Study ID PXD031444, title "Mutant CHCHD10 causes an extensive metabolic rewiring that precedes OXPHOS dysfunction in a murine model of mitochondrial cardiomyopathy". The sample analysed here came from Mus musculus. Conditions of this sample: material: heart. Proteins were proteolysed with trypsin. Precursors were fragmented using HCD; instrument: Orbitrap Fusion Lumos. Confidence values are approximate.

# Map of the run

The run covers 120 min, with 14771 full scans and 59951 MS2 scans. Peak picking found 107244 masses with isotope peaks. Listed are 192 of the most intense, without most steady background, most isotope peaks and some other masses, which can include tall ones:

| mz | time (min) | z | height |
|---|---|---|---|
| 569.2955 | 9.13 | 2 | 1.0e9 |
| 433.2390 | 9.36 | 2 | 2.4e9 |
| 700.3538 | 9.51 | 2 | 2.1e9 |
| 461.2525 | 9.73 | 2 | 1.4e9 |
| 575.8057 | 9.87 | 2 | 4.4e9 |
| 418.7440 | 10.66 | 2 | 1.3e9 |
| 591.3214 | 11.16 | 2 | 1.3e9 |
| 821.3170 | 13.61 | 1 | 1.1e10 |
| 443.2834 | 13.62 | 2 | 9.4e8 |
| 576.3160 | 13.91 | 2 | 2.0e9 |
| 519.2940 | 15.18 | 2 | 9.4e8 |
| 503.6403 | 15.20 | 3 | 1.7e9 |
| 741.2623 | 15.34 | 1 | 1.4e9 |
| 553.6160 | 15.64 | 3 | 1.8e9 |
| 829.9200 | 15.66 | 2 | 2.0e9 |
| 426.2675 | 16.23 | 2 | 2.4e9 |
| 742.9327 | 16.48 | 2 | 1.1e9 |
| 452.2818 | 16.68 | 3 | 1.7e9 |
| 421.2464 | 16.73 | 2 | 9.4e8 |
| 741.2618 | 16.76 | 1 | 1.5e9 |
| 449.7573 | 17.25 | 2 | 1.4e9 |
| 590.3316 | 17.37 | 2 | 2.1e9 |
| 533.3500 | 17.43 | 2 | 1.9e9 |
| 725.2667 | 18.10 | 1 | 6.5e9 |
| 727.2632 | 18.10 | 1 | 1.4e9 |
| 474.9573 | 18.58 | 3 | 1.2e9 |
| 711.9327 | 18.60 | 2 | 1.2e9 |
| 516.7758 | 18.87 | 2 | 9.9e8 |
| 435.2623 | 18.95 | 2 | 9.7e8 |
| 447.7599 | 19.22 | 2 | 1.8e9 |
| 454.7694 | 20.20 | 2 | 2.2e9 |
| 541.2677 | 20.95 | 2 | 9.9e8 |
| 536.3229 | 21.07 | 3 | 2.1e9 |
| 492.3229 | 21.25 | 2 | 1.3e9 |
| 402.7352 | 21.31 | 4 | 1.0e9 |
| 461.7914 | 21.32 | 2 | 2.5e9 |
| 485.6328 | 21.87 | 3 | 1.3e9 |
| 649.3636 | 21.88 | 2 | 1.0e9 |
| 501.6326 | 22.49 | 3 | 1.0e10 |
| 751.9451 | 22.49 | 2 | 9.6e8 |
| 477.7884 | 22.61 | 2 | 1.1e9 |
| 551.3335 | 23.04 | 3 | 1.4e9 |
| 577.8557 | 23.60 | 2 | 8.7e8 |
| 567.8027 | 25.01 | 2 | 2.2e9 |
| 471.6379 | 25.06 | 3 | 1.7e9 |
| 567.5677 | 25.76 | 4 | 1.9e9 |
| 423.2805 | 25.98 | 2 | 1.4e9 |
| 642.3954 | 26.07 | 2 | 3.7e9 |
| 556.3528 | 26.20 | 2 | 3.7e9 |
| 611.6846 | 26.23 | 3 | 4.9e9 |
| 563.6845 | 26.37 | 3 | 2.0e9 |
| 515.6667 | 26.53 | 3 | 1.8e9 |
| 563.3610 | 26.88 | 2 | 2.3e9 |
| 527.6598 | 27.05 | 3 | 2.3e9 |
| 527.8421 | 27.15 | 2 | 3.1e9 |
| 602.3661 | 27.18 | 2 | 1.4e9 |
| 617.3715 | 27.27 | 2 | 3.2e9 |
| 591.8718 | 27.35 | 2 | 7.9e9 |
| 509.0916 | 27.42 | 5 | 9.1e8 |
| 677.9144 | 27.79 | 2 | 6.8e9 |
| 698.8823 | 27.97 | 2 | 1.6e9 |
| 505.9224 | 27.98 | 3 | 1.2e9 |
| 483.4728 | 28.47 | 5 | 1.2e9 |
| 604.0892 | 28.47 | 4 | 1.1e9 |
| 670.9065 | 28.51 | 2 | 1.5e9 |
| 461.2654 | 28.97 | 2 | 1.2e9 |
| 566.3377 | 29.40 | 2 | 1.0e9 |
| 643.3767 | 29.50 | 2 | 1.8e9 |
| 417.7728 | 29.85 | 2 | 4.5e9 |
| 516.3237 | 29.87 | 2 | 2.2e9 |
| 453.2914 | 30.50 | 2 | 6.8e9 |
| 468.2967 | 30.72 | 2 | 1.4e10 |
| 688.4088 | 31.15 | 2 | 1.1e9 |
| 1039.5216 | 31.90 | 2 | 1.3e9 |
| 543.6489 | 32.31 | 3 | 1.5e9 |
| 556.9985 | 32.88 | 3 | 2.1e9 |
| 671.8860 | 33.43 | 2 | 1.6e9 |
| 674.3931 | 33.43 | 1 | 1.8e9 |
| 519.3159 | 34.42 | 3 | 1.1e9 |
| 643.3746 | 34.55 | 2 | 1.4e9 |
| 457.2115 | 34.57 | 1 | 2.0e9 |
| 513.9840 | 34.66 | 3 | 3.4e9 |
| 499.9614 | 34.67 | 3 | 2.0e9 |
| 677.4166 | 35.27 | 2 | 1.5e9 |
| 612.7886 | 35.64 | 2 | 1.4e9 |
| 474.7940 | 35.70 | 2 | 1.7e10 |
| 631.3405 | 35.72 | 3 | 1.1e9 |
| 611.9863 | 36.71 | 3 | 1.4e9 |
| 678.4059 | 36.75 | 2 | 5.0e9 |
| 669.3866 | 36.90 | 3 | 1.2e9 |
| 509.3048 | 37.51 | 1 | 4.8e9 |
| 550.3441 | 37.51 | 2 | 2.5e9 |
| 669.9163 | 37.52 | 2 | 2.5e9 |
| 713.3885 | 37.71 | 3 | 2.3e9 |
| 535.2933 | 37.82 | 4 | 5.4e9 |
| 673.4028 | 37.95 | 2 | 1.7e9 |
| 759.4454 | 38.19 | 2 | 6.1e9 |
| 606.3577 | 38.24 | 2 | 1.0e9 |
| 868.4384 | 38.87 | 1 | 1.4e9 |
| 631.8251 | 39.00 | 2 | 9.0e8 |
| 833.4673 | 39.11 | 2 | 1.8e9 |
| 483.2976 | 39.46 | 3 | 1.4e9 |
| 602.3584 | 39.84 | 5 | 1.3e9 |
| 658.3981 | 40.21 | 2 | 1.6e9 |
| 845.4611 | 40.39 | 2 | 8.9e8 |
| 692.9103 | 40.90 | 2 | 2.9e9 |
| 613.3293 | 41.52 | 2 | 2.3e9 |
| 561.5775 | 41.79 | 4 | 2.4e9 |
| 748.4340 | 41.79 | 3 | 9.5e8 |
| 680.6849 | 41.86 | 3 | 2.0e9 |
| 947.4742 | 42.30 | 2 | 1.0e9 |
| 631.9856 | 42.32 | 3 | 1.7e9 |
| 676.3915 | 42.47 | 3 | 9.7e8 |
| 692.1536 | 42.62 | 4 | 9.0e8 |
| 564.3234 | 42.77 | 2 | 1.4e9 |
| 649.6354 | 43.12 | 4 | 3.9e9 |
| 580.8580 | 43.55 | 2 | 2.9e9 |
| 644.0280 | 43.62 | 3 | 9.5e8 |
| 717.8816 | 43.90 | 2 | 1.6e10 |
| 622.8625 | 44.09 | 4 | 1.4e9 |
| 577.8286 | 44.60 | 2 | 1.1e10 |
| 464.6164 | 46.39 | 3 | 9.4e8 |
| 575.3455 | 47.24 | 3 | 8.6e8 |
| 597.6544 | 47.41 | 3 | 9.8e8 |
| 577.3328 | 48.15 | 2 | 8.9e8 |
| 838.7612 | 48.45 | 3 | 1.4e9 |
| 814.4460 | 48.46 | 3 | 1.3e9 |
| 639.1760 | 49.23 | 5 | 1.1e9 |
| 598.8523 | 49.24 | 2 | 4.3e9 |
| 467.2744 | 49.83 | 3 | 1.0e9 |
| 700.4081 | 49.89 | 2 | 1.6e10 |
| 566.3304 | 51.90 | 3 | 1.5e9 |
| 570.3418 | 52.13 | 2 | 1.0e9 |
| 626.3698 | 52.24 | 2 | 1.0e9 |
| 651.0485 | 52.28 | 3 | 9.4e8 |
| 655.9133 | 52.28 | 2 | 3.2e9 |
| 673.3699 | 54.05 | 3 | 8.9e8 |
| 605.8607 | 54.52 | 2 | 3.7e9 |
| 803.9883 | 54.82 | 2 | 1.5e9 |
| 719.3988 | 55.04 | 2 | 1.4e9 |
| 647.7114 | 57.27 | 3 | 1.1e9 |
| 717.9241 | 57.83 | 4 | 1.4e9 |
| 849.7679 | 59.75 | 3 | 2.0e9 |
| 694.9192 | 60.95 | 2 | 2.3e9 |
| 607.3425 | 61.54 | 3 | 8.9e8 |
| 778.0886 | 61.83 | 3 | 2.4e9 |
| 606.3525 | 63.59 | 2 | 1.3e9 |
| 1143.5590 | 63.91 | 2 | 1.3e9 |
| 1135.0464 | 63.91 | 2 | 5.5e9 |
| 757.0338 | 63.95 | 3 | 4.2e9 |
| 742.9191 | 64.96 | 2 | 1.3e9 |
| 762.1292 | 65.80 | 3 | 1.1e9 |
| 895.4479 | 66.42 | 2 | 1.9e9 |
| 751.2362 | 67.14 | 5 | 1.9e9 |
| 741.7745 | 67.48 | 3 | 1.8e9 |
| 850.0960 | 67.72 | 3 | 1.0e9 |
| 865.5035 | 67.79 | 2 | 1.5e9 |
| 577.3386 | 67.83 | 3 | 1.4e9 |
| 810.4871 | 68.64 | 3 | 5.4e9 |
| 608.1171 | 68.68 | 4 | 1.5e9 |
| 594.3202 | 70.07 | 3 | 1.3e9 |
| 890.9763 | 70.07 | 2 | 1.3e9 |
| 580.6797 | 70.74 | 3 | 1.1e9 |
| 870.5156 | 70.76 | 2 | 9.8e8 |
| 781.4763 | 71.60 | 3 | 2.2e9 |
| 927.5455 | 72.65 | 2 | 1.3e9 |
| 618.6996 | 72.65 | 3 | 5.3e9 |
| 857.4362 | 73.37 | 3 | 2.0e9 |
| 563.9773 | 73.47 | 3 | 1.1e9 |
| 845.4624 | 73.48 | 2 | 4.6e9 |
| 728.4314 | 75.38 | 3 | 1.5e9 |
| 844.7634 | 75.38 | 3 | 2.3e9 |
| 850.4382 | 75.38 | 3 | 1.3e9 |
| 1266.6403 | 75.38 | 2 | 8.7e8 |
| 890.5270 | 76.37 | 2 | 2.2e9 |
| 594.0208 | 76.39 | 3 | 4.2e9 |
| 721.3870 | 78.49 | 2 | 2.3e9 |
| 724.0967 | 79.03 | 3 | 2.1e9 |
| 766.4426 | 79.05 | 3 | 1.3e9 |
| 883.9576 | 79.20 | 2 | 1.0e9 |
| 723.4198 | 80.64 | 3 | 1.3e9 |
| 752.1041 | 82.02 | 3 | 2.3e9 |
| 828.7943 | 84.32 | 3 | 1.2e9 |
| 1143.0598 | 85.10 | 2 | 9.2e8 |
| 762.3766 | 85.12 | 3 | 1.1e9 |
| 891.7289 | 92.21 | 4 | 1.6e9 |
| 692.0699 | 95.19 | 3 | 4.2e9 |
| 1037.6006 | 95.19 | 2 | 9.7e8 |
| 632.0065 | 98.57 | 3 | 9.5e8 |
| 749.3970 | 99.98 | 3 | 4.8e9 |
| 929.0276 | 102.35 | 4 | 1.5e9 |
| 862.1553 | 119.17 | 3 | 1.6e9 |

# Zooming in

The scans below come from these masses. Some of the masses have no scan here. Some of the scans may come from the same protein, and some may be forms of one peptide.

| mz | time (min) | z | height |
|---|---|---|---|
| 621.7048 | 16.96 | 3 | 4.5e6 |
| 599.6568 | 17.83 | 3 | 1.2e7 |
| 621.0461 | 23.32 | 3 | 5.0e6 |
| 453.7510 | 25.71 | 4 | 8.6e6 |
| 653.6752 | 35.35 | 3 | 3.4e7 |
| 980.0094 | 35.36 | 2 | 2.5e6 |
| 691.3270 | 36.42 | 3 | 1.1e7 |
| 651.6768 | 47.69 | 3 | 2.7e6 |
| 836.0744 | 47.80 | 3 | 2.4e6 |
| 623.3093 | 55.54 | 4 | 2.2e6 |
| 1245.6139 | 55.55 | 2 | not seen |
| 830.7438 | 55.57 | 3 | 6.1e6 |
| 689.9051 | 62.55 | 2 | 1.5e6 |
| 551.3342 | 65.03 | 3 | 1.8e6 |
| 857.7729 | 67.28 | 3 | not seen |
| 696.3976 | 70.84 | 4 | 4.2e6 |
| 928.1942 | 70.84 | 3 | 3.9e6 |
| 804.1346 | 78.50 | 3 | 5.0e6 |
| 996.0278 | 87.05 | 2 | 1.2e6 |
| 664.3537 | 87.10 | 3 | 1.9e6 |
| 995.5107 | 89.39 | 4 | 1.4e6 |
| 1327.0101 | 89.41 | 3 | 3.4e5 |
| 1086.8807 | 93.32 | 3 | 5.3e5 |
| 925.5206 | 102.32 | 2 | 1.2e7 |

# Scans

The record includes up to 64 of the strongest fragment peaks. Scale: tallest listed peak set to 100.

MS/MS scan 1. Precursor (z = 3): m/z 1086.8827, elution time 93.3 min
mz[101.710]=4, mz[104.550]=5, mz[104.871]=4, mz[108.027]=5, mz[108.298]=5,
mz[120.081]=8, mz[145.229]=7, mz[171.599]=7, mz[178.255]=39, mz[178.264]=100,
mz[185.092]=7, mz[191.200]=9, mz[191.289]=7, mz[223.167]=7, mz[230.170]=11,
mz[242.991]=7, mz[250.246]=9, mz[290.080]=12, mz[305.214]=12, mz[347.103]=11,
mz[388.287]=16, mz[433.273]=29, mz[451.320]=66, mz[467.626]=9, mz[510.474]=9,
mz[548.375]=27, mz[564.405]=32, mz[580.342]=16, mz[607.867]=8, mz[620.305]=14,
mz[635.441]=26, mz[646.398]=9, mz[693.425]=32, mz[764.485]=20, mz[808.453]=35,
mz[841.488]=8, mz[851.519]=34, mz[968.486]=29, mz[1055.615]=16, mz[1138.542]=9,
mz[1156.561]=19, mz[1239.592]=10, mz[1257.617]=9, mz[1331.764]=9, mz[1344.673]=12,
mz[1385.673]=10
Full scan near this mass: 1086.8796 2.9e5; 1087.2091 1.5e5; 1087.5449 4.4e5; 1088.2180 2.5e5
Peptide call: [TMTpro]-QFLDC[Carbamidomethyl]STTQSDLTLC[Carbamidomethyl]EGFSEALK[TMTpro]
Confidence: very strong
Lower-ranked matches: n/a
From: Coiled-coil-helix-coiled-coil-helix domain containing 10 (Chchd10, Q7TNL9)
Peak identities:
- 451.320: y1
- 808.453: b4
- 851.519: y5
- 564.405: y2
- 693.425: b3
- 433.273: b1
- 968.486: b5
- 635.441: y3
- 764.485: y4
- 1156.561: b7
- 580.342: b2
- 1055.615: y7
- 1344.673: y9
- 305.214: intact tag
- 290.080: int C[Carbamidomethyl]E
- 347.103: int C[Carbamidomethyl]EG
- 1385.673: b9
- 1239.592: b8-H2O
- 1257.617: b8
- 1138.542: b7-H2O
- 120.081: immonium F

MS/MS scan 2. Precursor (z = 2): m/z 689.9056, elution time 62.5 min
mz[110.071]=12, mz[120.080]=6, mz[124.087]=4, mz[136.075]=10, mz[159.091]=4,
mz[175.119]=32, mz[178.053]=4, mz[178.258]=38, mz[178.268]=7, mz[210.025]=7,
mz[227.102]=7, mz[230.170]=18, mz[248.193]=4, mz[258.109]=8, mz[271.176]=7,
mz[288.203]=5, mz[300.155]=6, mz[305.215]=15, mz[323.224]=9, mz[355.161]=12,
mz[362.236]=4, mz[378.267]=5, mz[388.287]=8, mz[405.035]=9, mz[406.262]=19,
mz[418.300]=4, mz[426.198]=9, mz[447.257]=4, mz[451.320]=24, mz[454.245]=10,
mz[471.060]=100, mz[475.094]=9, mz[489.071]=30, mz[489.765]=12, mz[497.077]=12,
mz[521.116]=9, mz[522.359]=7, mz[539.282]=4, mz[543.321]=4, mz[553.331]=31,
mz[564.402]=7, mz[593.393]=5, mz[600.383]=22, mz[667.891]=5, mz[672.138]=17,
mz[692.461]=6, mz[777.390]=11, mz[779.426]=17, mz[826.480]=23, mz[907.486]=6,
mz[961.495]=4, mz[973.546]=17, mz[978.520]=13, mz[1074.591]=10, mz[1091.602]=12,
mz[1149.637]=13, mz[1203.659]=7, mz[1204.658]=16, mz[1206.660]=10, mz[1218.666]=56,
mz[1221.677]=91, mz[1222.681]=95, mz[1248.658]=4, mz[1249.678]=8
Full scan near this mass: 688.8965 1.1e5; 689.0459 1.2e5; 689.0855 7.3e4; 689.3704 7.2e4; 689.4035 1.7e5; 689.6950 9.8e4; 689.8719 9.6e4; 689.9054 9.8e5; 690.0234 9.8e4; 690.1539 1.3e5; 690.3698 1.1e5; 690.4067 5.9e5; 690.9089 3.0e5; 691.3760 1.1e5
Peptide call: [TMTpro]-TFPEQALLR
Confidence: very strong
Lower-ranked matches: n/a
From: DIS3-like exonuclease 2 (Dis3l2, Q8CI75)
Peak identities:
- 175.119: y1
- 553.331: b2
- 826.480: y7
- 600.383: y5
- 406.262: b1
- 779.426: b4
- 973.546: y8
- 305.215: intact tag
- 978.520: b6
- 1091.602: b7
- 355.161: int PEQ
- 426.198: int PEQA
- 271.176: y2-NH3
- 907.486: b5
- 120.080: immonium F
- 378.267: a1
- 288.203: y2
- 539.282: int PEQAL
- 961.495: b6-NH3

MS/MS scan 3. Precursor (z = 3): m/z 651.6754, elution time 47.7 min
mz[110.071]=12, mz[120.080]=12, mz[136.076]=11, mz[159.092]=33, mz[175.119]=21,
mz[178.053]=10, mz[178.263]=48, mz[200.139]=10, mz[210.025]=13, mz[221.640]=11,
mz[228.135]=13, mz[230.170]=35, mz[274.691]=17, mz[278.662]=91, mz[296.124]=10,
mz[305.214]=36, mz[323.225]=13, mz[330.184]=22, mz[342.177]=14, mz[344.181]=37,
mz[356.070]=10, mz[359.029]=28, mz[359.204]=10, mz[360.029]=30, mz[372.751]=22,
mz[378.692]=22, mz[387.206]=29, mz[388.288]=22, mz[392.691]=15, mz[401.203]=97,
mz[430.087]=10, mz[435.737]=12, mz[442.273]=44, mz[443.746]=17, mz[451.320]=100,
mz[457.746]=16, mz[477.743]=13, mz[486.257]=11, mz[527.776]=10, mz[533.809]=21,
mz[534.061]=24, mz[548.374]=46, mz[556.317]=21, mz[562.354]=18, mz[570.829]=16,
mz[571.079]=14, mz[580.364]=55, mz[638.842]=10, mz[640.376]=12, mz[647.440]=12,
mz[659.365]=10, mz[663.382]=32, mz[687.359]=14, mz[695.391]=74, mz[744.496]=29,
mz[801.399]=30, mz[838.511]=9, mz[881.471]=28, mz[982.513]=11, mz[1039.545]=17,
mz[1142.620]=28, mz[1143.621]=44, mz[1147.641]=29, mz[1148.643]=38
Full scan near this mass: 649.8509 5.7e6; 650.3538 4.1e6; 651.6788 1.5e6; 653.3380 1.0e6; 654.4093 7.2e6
Peptide call: [TMTpro]-HNMNIGTWDEK[TMTpro]
Confidence: very strong
Lower-ranked matches: n/a
From: YTH domain-containing family protein 3 (Ythdf3, Q8BYK6)
Peak identities:
- 451.320: y1
- 401.203: b4²⁺
- 278.662: b2²⁺
- 695.391: y3
- 580.364: y2
- 442.273: b1
- 344.181: b3²⁺
- 305.214: intact tag
- 159.092: immonium W
- 801.399: b4
- 881.471: y4
- 556.317: b2
- 562.354: y2-H2O
- 1039.545: y6
- 457.746: b5²⁺
- 392.691: b4-NH3²⁺
- 687.359: b3
- 477.743: b6-NH3²⁺
- 228.135: int NI
- 110.071: immonium H
- 982.513: y5
- 486.257: b6²⁺
- 221.640: b1²⁺
- 527.776: b7-H2O²⁺
- 659.365: a3
- 200.139: int NI-CO

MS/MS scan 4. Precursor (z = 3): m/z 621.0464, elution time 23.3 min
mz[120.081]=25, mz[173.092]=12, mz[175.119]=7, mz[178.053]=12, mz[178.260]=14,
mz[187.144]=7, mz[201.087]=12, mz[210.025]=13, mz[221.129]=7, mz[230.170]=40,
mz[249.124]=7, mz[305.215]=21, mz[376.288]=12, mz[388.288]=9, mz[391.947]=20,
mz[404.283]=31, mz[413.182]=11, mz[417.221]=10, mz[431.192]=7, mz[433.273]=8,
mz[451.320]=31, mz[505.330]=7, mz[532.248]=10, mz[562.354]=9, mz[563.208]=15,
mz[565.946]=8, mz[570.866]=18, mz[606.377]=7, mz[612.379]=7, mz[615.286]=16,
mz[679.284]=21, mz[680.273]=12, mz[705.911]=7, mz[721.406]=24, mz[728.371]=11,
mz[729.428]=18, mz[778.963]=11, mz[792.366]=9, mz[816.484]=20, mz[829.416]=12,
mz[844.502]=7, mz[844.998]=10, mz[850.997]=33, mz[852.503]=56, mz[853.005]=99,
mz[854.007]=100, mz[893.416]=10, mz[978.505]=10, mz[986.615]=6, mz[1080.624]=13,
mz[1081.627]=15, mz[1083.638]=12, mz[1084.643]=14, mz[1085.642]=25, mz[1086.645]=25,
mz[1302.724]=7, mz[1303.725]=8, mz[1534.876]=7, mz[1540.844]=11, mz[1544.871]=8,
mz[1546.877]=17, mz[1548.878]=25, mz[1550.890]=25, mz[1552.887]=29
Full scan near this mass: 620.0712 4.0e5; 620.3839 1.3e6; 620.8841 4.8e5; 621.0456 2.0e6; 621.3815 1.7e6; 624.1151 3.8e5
Peptide call: [TMTpro]-VTTDQEK[TMTpro]K[TMTpro]
Confidence: very strong
Lower-ranked matches: n/a
From: Microtubule-associated protein 2 (Map2, P20357)
Peak identities:
- 451.320: y1
- 404.283: b1
- 721.406: b4
- 305.215: intact tag
- 570.866: y4²⁺
- 729.428: y7²⁺
- 376.288: a1
- 978.505: b6
- 562.354: y4-NH3²⁺
- 705.911: b7²⁺
- 606.377: b3
- 505.330: b2

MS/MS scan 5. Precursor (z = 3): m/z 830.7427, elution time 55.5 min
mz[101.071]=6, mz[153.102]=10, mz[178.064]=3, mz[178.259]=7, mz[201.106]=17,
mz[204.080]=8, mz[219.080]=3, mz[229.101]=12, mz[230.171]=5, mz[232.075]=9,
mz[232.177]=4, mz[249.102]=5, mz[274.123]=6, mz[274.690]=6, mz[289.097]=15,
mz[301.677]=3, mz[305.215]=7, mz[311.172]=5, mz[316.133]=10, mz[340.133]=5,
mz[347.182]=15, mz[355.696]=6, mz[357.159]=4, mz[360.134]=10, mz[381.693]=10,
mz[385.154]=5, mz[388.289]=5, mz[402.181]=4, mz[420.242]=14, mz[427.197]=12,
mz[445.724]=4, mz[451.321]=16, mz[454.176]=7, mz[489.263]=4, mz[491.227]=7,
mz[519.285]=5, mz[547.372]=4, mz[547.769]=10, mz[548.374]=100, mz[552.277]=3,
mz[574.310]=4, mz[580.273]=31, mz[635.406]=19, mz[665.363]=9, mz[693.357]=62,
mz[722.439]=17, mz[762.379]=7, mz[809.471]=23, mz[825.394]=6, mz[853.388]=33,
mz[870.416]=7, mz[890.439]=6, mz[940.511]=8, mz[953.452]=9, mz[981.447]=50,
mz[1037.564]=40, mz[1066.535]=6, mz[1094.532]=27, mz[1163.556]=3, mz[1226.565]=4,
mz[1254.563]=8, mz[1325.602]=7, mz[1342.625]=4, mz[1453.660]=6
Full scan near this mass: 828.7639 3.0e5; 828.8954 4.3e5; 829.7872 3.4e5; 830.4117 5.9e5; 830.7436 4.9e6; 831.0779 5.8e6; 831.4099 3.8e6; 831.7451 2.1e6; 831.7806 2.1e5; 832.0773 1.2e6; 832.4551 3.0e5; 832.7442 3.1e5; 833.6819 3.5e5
Peptide call: [TMTpro]-DC[Carbamidomethyl]LC[Carbamidomethyl]QLC[Carbamidomethyl]AQPMSSSPK[TMTpro]
Confidence: very strong
Lower-ranked matches: n/a
From: Actin-binding LIM protein 1 (Ablim1, Q8K4G5)
Peak identities:
- 548.374: y2
- 693.357: b3
- 981.447: b5
- 1037.564: y7
- 853.388: b4
- 580.273: b2
- 1094.532: b6
- 809.471: y5
- 635.406: y3
- 201.106: int PM-CO
- 722.439: y4
- 451.321: y1
- 289.097: int C[Carbamidomethyl]Q
- 420.242: b1
- 229.101: int PM
- 316.133: int PMS
- 360.134: int C[Carbamidomethyl]AQ
- 665.363: a3
- 232.075: int C[Carbamidomethyl]A
- 953.452: a5
- 1254.563: b7
- 204.080: int C[Carbamidomethyl]A-CO
- 940.511: y6
- 1325.602: b8
- 305.215: intact tag
- 1453.660: b9
- 1066.535: a6
- 101.071: immonium Q
- 825.394: a4
- 274.123: int C[Carbamidomethyl]L
- 890.439: y13-H2O²⁺
- 274.690: y2²⁺
- 519.285: y7²⁺
- 574.310: y8-H2O²⁺
- 402.181: int LC[Carbamidomethyl]Q
- 1226.565: a7
- 357.159: int QPM
- 552.277: a2
- 219.080: int MS

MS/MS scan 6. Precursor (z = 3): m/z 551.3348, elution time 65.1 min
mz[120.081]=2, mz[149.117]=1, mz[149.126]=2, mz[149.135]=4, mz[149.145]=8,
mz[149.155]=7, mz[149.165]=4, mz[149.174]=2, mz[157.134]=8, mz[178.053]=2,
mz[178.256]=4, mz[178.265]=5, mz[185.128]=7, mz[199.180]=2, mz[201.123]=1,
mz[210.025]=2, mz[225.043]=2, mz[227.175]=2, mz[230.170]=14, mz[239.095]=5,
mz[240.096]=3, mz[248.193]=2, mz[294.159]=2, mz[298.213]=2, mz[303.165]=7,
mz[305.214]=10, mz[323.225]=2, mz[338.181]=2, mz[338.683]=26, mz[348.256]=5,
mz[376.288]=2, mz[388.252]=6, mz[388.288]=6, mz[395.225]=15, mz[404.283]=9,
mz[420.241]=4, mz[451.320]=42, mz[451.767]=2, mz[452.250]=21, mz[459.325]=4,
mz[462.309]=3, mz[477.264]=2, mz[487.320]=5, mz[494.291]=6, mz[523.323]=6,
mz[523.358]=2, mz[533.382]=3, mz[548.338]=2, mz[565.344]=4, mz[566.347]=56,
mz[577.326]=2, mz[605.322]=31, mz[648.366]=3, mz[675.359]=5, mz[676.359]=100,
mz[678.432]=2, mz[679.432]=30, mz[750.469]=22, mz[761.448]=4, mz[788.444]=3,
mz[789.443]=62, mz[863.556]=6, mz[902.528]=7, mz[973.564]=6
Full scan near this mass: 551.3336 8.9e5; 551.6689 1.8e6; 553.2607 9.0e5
Peptide call: [TMTpro]-N[Deamidated]GQALLALDK[TMTpro]
Confidence: very strong
Lower-ranked matches: n/a
From: Actin-binding LIM protein 1 (Ablim1, Q8K4G5)
Peak identities:
- 676.359: b4
- 789.443: b5
- 566.347: y2
- 451.320: y1
- 605.322: b3
- 679.432: y3
- 750.469: y4
- 305.214: intact tag
- 157.134: int AL-CO
- 902.528: b6
- 185.128: int AL
- 973.564: b7
- 863.556: y5
- 420.241: b1
- 761.448: a5
- 648.366: a4
- 298.213: int ALL
- 477.264: b2
- 548.338: y2-H2O
- 577.326: a3
- 227.175: int LL
- 199.180: int LL-CO

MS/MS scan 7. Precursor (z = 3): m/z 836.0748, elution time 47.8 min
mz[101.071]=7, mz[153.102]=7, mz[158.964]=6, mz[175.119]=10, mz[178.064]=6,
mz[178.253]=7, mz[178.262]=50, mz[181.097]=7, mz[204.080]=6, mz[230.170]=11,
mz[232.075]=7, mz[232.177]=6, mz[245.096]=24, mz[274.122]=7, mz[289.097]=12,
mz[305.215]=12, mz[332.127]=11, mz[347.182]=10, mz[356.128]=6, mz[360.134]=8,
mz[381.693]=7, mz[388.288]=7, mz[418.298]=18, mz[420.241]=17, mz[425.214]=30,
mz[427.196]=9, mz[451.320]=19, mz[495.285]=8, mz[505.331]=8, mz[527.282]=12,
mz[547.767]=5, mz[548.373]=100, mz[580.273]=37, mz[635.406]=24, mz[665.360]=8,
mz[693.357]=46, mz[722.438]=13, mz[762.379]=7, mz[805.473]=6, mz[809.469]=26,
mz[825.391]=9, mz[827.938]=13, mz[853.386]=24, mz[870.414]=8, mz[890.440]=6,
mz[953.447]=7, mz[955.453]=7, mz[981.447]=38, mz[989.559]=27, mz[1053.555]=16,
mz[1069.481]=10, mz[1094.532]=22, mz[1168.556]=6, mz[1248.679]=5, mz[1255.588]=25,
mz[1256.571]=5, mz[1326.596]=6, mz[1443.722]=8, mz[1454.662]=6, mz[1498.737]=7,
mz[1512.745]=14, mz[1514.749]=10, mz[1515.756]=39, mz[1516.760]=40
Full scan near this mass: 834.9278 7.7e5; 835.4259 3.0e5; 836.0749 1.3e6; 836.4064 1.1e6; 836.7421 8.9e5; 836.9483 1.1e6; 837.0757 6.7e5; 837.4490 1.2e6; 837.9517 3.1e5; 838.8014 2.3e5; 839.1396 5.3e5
Against scan 5, the neutral mass is about 16.00 Da heavier. The peaks in common include that scan's b4, b5, b6, y1, y2, y3, y4 and y5. Shifted by that mass, divided by the ion's charge: scan 5's y7 to 1053.555, y7²⁺ to 527.282.
Peptide call: [TMTpro]-DC[Carbamidomethyl]LC[Carbamidomethyl]QLC[Carbamidomethyl]AQPM[Oxidation]SSSPK[TMTpro]
Confidence: very strong
Lower-ranked matches: n/a
From: Actin-binding LIM protein 1 (Ablim1, Q8K4G5)
Peak identities:
- 548.373: y2
- 693.357: b3
- 981.447: b5
- 580.273: b2
- 989.559: y7-CH4SO
- 809.469: y5
- 853.386: b4
- 245.096: int PM[Oxidation]
- 635.406: y3
- 1094.532: b6
- 451.320: y1
- 420.241: b1
- 1053.555: y7
- 722.438: y4
- 289.097: int C[Carbamidomethyl]Q
- 305.215: intact tag
- 527.282: y7²⁺
- 332.127: int PM[Oxidation]S
- 825.391: a4
- 665.360: a3
- 495.285: y7-CH4SO²⁺
- 360.134: int C[Carbamidomethyl]AQ
- 232.075: int C[Carbamidomethyl]A
- 953.447: a5
- 101.071: immonium Q
- 955.453: y14-NH3²⁺
- 274.122: int C[Carbamidomethyl]L
- 204.080: int C[Carbamidomethyl]A-CO

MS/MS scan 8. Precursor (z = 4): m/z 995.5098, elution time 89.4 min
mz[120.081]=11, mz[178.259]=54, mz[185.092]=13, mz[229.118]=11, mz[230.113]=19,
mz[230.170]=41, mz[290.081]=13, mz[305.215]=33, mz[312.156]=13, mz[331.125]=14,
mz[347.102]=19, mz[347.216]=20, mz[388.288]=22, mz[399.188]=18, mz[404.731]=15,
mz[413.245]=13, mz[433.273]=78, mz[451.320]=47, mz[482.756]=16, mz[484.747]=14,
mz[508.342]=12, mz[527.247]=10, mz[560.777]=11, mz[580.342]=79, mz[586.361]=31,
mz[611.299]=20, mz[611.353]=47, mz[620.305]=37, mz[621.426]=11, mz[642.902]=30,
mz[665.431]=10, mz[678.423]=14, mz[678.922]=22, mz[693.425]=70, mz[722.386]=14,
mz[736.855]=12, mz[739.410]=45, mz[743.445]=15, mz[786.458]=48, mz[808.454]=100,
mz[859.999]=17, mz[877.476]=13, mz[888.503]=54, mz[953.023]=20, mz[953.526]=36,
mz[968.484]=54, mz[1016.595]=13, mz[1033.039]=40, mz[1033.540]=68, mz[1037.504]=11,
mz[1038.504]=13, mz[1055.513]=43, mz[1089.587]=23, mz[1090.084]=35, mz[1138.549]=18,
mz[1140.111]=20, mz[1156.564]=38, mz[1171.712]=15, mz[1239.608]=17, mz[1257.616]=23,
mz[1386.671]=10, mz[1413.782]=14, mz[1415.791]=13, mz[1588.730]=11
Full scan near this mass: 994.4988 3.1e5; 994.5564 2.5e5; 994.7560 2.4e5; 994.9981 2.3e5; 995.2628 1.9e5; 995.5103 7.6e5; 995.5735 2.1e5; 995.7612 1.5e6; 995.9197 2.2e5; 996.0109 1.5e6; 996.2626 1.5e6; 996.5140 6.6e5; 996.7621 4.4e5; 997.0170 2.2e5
Against scan 1, the neutral mass is about 720.38 Da heavier. Recurring here: that scan's b1, b2, b3, b4, b5, b7, b8 and y1.
Peptide call: [TMTpro]-QFLDC[Carbamidomethyl]STTQSDLTLC[Carbamidomethyl]EGFSEALK[TMTpro]QC[Carbamidomethyl]K[TMTpro]
Confidence: very strong
Lower-ranked matches: n/a
From: Coiled-coil-helix-coiled-coil-helix domain containing 10 (Chchd10, Q7TNL9)
Peak identities:
- 808.454: b4
- 580.342: b2
- 433.273: b1
- 693.425: b3
- 1033.540: y12²⁺ 13C
- 968.484: b5
- 888.503: y10²⁺
- 786.458: y8²⁺
- 451.320: y1
- 611.353: y2
- 739.410: y3
- 1055.513: b6
- 1033.039: y12²⁺
- 1156.564: b7
- 953.526: y11²⁺ 13C
- 1090.084: y13²⁺ 13C
- 305.215: intact tag
- 586.361: y4²⁺
- 642.902: y5²⁺
- 1257.616: b8
- 1089.587: y13²⁺
- 678.922: y6²⁺ 13C
- 953.023: y11²⁺
- 1140.111: y14²⁺
- 347.102: int C[Carbamidomethyl]EG
- 230.113: int TQ
- 1138.549: b7-H2O
- 1239.608: b8-H2O
- 859.999: y9²⁺
- 1171.712: y4
- 678.423: y6²⁺
- 331.125: int QSD
- 722.386: y3-NH3
- 1038.504: b6-H2O 13C
- 290.081: int C[Carbamidomethyl]E
- 1037.504: b6-H2O
- 229.118: int LD
- 120.081: immonium F
- 665.431: a3

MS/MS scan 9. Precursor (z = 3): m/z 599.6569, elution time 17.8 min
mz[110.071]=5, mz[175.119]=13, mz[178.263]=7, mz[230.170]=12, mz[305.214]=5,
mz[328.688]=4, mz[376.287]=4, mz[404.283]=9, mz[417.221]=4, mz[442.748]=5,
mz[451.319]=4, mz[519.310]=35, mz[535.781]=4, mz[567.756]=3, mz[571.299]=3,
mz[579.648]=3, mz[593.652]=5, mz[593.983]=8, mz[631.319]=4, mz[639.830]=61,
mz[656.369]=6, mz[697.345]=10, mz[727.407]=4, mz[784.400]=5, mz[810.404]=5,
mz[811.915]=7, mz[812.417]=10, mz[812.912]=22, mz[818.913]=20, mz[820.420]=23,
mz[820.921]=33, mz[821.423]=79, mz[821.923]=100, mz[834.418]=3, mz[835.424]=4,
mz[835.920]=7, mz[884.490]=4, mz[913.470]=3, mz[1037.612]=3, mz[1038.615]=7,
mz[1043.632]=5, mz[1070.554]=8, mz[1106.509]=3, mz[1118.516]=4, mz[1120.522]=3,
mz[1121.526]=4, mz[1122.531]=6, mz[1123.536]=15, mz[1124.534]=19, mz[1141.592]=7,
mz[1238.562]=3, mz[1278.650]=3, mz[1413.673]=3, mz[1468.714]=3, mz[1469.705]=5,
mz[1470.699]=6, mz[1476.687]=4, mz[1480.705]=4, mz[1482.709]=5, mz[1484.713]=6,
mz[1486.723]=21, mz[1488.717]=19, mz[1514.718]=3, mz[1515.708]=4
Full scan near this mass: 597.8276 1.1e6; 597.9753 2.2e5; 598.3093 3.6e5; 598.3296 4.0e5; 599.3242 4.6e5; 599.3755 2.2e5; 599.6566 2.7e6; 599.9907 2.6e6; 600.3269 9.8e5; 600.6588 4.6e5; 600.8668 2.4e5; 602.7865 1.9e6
Peptide call: none found

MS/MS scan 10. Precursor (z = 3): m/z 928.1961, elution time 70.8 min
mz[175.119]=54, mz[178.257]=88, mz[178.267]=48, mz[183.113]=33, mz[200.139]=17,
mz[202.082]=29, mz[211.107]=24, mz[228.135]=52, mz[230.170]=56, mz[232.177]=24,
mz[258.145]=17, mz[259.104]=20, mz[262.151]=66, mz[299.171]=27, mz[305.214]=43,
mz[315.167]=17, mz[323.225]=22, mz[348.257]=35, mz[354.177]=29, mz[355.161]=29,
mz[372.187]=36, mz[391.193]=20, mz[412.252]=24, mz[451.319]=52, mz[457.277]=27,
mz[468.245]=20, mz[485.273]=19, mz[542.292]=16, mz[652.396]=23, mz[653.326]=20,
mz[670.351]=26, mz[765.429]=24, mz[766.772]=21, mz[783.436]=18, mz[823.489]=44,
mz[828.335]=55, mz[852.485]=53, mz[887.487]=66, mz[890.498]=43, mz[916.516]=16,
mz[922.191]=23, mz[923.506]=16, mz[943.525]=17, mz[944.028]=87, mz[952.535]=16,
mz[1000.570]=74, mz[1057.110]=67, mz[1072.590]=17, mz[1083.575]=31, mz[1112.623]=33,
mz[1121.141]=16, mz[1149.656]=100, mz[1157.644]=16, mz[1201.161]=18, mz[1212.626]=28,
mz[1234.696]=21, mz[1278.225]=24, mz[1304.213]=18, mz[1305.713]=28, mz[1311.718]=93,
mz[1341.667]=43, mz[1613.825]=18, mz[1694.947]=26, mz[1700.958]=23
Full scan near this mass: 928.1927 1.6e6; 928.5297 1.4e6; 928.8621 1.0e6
Peptide call: LNSGLGQLILK[TMTpro]EEMEK[TMTpro]ESR
Confidence: very strong
Lower-ranked matches: n/a
From: Actin-binding LIM protein 1 (Ablim1, Q8K4G5)
Peak identities:
- 1149.656: y14²⁺
- 944.028: y10²⁺
- 1000.570: y11²⁺
- 1057.110: y12²⁺
- 887.487: y9²⁺
- 262.151: y2
- 175.119: y1
- 852.485: y17³⁺
- 228.135: b2
- 823.489: y4
- 1341.667: y8
- 305.214: intact tag
- 890.498: y18³⁺
- 372.187: b4
- 1112.623: y13-NH3²⁺
- 1083.575: y6
- 202.082: int NS
- 354.177: b4-H2O
- 355.161: b4-NH3
- 1212.626: y7
- 299.171: int LGQ
- 457.277: a5
- 670.351: b7
- 765.429: b8-H2O
- 211.107: b2-NH3
- 412.252: y4²⁺
- 1278.225: y17²⁺
- 922.191: parent-H2O³⁺
- 1234.696: y16²⁺
- 259.104: int NSG
- 391.193: y3
- 468.245: b5-NH3
- 653.326: b7-NH3
- 485.273: b5
- 783.436: b8
- 315.167: b3
- 258.145: int SGL
- 200.139: a2
- 952.535: y5
- 1121.141: y13²⁺
- 542.292: b6

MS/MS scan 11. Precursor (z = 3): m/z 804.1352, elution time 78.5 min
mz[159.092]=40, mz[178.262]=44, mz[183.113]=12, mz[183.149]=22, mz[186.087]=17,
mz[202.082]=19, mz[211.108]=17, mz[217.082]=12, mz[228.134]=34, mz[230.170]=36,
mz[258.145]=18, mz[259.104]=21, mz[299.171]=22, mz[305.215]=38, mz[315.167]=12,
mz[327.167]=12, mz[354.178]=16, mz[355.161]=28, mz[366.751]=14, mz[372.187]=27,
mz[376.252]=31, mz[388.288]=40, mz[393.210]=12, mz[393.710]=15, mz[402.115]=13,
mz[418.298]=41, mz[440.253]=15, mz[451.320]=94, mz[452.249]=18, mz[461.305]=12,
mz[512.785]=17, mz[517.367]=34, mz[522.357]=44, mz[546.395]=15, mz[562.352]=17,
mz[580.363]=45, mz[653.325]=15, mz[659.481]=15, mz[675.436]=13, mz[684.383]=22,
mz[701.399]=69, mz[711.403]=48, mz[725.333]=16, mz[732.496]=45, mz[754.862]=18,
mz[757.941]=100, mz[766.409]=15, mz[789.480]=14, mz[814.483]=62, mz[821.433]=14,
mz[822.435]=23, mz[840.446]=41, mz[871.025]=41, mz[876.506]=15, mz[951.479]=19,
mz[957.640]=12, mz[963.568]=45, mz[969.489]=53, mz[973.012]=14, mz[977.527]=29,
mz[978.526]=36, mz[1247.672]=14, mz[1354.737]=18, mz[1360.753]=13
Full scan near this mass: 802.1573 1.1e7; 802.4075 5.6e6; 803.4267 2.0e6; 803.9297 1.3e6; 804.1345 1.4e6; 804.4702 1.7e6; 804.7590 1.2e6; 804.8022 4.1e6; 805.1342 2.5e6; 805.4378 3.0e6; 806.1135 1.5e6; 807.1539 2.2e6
Compared with scan 10, this peptide measures about 372.18 Da lighter. The peaks in common include that scan's b2, b3 and b4. Shifted by that mass, divided by the ion's charge: scan 10's y5 to 580.363 (y2 here), y6 to 711.403 (y3 here), y7 to 840.446 (y4 here), y8 to 969.489 (y5 here), y9²⁺ to 701.399 (y6²⁺ here).
Peptide call: LNSGLGQLILK[TMTpro]EEMEK[TMTpro]
Confidence: very strong
Lower-ranked matches: n/a
From: Actin-binding LIM protein 1 (Ablim1, Q8K4G5)
Peak identities:
- 757.941: y7²⁺
- 451.320: y1
- 701.399: y6²⁺
- 814.483: y8²⁺
- 969.489: y5
- 711.403: y3
- 580.363: y2
- 963.568: y11²⁺
- 840.446: y4
- 871.025: y9²⁺
- 305.215: intact tag
- 228.134: b2
- 355.161: b4-NH3
- 372.187: b4
- 822.435: y4-H2O
- 299.171: int LGQ
- 259.104: int NSG
- 202.082: int NS
- 951.479: y5-H2O
- 258.145: int SGL
- 562.352: y2-H2O
- 186.087: int GQ
- 211.108: b2-NH3
- 354.178: b4-H2O
- 766.409: b8-NH3
- 659.481: int ILK[TMTpro]
- 546.395: int LK[TMTpro]
- 653.325: b7-NH3
- 675.436: int LK[TMTpro]E
- 315.167: b3

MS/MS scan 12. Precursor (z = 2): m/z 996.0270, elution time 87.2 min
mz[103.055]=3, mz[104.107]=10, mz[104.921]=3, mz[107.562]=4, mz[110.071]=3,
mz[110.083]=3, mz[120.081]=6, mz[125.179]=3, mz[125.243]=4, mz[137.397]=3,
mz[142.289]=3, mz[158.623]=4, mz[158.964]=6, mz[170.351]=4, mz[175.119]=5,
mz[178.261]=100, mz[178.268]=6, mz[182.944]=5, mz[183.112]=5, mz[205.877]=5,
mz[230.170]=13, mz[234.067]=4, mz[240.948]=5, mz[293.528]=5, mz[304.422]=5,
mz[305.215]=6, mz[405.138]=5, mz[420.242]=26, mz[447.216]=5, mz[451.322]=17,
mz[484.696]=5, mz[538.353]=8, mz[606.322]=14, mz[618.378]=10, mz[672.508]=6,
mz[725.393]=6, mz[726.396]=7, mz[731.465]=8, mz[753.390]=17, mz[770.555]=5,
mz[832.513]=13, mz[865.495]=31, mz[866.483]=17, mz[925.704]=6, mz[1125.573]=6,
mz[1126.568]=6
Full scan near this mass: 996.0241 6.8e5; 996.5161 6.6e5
Peptide call: [TMTpro]-DWFIEMPTESK[TMTpro]
Confidence: very strong
Lower-ranked matches: n/a
From: Microtubule-associated protein 2 (Map2, P20357)
Peak identities:
- 865.495: y5
- 420.242: b1
- 451.322: y1
- 753.390: b3
- 866.483: b4
- 606.322: b2
- 538.353: y2
- 305.215: intact tag
- 1126.568: b6
- 725.393: a3
- 120.081: immonium F
- 1125.573: y7

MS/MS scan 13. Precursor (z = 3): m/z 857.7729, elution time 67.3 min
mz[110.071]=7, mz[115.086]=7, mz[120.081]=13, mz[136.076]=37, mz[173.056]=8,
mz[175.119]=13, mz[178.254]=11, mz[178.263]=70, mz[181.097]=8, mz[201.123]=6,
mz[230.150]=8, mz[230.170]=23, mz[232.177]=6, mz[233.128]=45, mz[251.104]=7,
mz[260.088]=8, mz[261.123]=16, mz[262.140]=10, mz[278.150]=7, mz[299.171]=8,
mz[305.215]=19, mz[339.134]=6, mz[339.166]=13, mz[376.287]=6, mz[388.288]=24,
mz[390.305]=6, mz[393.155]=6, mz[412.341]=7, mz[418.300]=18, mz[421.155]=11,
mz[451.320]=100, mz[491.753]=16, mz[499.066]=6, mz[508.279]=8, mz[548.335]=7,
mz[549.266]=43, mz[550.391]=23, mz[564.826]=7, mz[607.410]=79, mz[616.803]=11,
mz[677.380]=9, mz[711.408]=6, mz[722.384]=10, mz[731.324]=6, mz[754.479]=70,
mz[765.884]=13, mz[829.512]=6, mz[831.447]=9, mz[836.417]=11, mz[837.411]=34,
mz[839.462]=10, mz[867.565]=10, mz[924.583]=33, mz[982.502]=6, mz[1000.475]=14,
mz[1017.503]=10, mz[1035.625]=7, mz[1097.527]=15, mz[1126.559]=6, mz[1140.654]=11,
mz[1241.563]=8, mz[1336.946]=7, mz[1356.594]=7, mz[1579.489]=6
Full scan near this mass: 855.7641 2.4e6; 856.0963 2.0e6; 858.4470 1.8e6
Peptide call: DGSPYC[Carbamidomethyl]EK[TMTpro]DYQGLFGVK[TMTpro]
Confidence: very strong
Lower-ranked matches: n/a
From: Actin-binding LIM protein 1 (Ablim1, Q8K4G5)
Peak identities:
- 451.320: y1
- 607.410: y3
- 754.479: y4
- 136.076: immonium Y
- 837.411: int C[Carbamidomethyl]EK[TMTpro]D
- 924.583: y6
- 550.391: y2
- 305.215: intact tag
- 1097.527: int PYC[Carbamidomethyl]EK[TMTpro]D
- 120.081: immonium F
- 421.155: int PYC[Carbamidomethyl]
- 839.462: int K[TMTpro]DYQ
- 867.565: y5
- 722.384: int C[Carbamidomethyl]EK[TMTpro]
- 677.380: int EK[TMTpro]D
- 260.088: b3
- 299.171: int QGL
- 173.056: b2
- 1035.625: y7-NH3
- 1356.594: b9
- 982.502: int PYC[Carbamidomethyl]EK[TMTpro]

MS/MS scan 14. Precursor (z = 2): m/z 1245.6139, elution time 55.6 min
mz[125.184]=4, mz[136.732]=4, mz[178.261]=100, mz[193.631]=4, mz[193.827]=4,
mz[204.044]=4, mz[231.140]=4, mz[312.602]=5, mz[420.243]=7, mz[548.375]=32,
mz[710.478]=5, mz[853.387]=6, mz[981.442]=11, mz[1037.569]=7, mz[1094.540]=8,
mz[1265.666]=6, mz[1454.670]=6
The same neutral mass as scan 5, in a different charge state and at about the same time. The peaks in common include that scan's b1, b4, b5, b6, y2 and y7.
Peptide call: [TMTpro]-DC[Carbamidomethyl]LC[Carbamidomethyl]QLC[Carbamidomethyl]AQPMSSSPK[TMTpro]
Confidence: strong
Lower-ranked matches: n/a
From: Actin-binding LIM protein 1 (Ablim1, Q8K4G5)
Peak identities:
- 548.375: y2
- 981.442: b5
- 1094.540: b6
- 1037.569: y7
- 420.243: b1
- 853.387: b4

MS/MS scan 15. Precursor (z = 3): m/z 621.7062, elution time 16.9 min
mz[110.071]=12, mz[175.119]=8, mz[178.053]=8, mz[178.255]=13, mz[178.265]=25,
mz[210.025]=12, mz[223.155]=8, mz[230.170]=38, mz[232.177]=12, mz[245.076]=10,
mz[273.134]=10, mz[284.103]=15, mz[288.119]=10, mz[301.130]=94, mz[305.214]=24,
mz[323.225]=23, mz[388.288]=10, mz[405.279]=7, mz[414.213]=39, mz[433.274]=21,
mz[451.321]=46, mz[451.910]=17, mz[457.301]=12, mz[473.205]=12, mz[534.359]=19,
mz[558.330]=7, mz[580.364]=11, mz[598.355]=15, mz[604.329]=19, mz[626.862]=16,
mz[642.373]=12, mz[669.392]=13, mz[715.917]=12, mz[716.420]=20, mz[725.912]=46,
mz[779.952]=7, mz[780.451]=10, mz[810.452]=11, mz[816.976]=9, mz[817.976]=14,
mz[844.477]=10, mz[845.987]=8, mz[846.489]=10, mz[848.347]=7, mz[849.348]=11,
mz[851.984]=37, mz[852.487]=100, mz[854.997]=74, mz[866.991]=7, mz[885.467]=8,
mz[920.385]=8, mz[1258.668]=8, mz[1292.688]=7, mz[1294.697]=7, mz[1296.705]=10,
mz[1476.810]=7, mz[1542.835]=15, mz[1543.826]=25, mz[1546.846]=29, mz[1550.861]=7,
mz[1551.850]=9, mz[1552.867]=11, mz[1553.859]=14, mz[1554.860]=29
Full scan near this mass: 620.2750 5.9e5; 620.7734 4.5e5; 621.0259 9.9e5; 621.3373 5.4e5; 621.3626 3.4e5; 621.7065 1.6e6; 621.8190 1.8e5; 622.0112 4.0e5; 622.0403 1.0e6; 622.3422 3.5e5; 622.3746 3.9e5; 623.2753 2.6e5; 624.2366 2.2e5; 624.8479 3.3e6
Peptide call: [TMTpro]-QSTK[TMTpro]TEEK[TMTpro]
Confidence: strong
Lower-ranked matches: n/a
From: Actin-binding LIM protein 1 (Ablim1, Q8K4G5)
Peak identities:
- 451.321: y1
- 305.214: intact tag
- 433.274: b1
- 716.420: y7²⁺ 13C
- 604.329: b3-NH3
- 642.373: b6²⁺
- 715.917: y7²⁺
- 580.364: y2
- 810.452: y4
- 405.279: a1

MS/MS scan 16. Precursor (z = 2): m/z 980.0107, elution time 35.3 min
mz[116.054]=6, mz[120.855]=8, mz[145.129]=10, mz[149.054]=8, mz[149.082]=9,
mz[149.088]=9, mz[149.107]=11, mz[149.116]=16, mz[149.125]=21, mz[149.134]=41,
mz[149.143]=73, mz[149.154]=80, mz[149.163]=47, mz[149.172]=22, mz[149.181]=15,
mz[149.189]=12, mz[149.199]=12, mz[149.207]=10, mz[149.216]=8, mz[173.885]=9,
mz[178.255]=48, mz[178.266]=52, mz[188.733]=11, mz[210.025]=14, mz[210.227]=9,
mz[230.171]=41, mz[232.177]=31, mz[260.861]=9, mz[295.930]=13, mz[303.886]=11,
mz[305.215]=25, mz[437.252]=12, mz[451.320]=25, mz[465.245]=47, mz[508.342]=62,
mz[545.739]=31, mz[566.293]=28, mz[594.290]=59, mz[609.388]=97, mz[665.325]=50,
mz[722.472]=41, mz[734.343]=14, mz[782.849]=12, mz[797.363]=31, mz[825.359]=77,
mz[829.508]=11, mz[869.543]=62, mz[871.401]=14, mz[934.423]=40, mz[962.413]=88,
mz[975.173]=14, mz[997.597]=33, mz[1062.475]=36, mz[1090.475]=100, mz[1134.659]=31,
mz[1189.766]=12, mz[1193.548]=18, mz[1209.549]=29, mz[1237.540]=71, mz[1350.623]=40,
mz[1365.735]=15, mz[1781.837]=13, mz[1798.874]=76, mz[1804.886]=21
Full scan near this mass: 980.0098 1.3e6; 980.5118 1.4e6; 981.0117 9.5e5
Peptide call: [TMTpro]-C[Carbamidomethyl]EAC[Carbamidomethyl]HQFITGK[TMTpro]
Confidence: very strong
Lower-ranked matches: n/a
From: Actin-binding LIM protein 1 (Ablim1, Q8K4G5)
Peak identities:
- 1090.475: b6
- 609.388: y3
- 962.413: b5
- 825.359: b4
- 1237.540: b7
- 508.342: y2
- 869.543: y5
- 594.290: b2
- 665.325: b3
- 465.245: b1
- 722.472: y4
- 1350.623: b8
- 934.423: a5
- 1062.475: a6
- 997.597: y6
- 1134.659: y7
- 797.363: a4
- 545.739: b6²⁺
- 1209.549: a7
- 566.293: a2
- 305.215: intact tag
- 451.320: y1
- 1365.735: y9
- 437.252: a1

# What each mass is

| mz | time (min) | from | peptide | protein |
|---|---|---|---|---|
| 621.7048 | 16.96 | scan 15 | [TMTpro]-QSTK[TMTpro]TEEK[TMTpro] | Ablim1 |
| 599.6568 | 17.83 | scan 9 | unknown | - |
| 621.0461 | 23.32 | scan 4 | [TMTpro]-VTTDQEK[TMTpro]K[TMTpro] | Map2 |
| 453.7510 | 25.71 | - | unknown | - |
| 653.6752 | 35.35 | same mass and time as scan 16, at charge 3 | [TMTpro]-C[Carbamidomethyl]EAC[Carbamidomethyl]HQFITGK[TMTpro] | Ablim1 |
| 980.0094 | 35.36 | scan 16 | [TMTpro]-C[Carbamidomethyl]EAC[Carbamidomethyl]HQFITGK[TMTpro] | Ablim1 |
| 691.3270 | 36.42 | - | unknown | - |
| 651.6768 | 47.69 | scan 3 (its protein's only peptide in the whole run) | [TMTpro]-HNMNIGTWDEK[TMTpro] | Ythdf3 (rests on one peptide) |
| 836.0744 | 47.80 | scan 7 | [TMTpro]-DC[Carbamidomethyl]LC[Carbamidomethyl]QLC[Carbamidomethyl]AQPM[Oxidation]SSSPK[TMTpro] | Ablim1 |
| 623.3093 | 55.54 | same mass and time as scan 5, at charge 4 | [TMTpro]-DC[Carbamidomethyl]LC[Carbamidomethyl]QLC[Carbamidomethyl]AQPMSSSPK[TMTpro] | Ablim1 |
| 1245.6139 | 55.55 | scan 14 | [TMTpro]-DC[Carbamidomethyl]LC[Carbamidomethyl]QLC[Carbamidomethyl]AQPMSSSPK[TMTpro] | Ablim1 |
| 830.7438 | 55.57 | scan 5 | [TMTpro]-DC[Carbamidomethyl]LC[Carbamidomethyl]QLC[Carbamidomethyl]AQPMSSSPK[TMTpro] | Ablim1 |
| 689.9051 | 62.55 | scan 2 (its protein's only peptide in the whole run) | [TMTpro]-TFPEQALLR | Dis3l2 (rests on one peptide) |
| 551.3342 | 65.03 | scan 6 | [TMTpro]-N[Deamidated]GQALLALDK[TMTpro] | Ablim1 |
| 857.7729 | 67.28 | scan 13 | DGSPYC[Carbamidomethyl]EK[TMTpro]DYQGLFGVK[TMTpro] | Ablim1 |
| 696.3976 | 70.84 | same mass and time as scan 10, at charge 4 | LNSGLGQLILK[TMTpro]EEMEK[TMTpro]ESR | Ablim1 |
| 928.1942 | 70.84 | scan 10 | LNSGLGQLILK[TMTpro]EEMEK[TMTpro]ESR | Ablim1 |
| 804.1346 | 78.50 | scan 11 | LNSGLGQLILK[TMTpro]EEMEK[TMTpro] | Ablim1 |
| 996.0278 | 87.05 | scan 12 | [TMTpro]-DWFIEMPTESK[TMTpro] | Map2 |
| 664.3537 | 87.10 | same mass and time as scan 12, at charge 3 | [TMTpro]-DWFIEMPTESK[TMTpro] | Map2 |
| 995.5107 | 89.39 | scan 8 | [TMTpro]-QFLDC[Carbamidomethyl]STTQSDLTLC[Carbamidomethyl]EGFSEALK[TMTpro]QC[Carbamidomethyl]K[TMTpro] | Chchd10 |
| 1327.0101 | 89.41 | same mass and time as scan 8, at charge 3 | [TMTpro]-QFLDC[Carbamidomethyl]STTQSDLTLC[Carbamidomethyl]EGFSEALK[TMTpro]QC[Carbamidomethyl]K[TMTpro] | Chchd10 |
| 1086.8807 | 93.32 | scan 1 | [TMTpro]-QFLDC[Carbamidomethyl]STTQSDLTLC[Carbamidomethyl]EGFSEALK[TMTpro] | Chchd10 |
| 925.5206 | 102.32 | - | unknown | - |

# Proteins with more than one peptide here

- Scans 1 and 8: 2 peptides of Coiled-coil-helix-coiled-coil-helix domain containing 10 (Chchd10, Q7TNL9). These scans cover residues 104-129 of its 138 residues.
- Scans 4 and 12: 2 peptides of Microtubule-associated protein 2 (Map2, P20357). These scans cover residues 262-272 and 412-419 of its 1828 residues.
- Scans 5, 6, 7, 10, 11, 13, 14, 15 and 16: 7 peptides of Actin-binding LIM protein 1 (Ablim1, Q8K4G5). These scans cover residues 203-218, 235-244, 268-295, 338-345 and 694-712 of its 861 residues.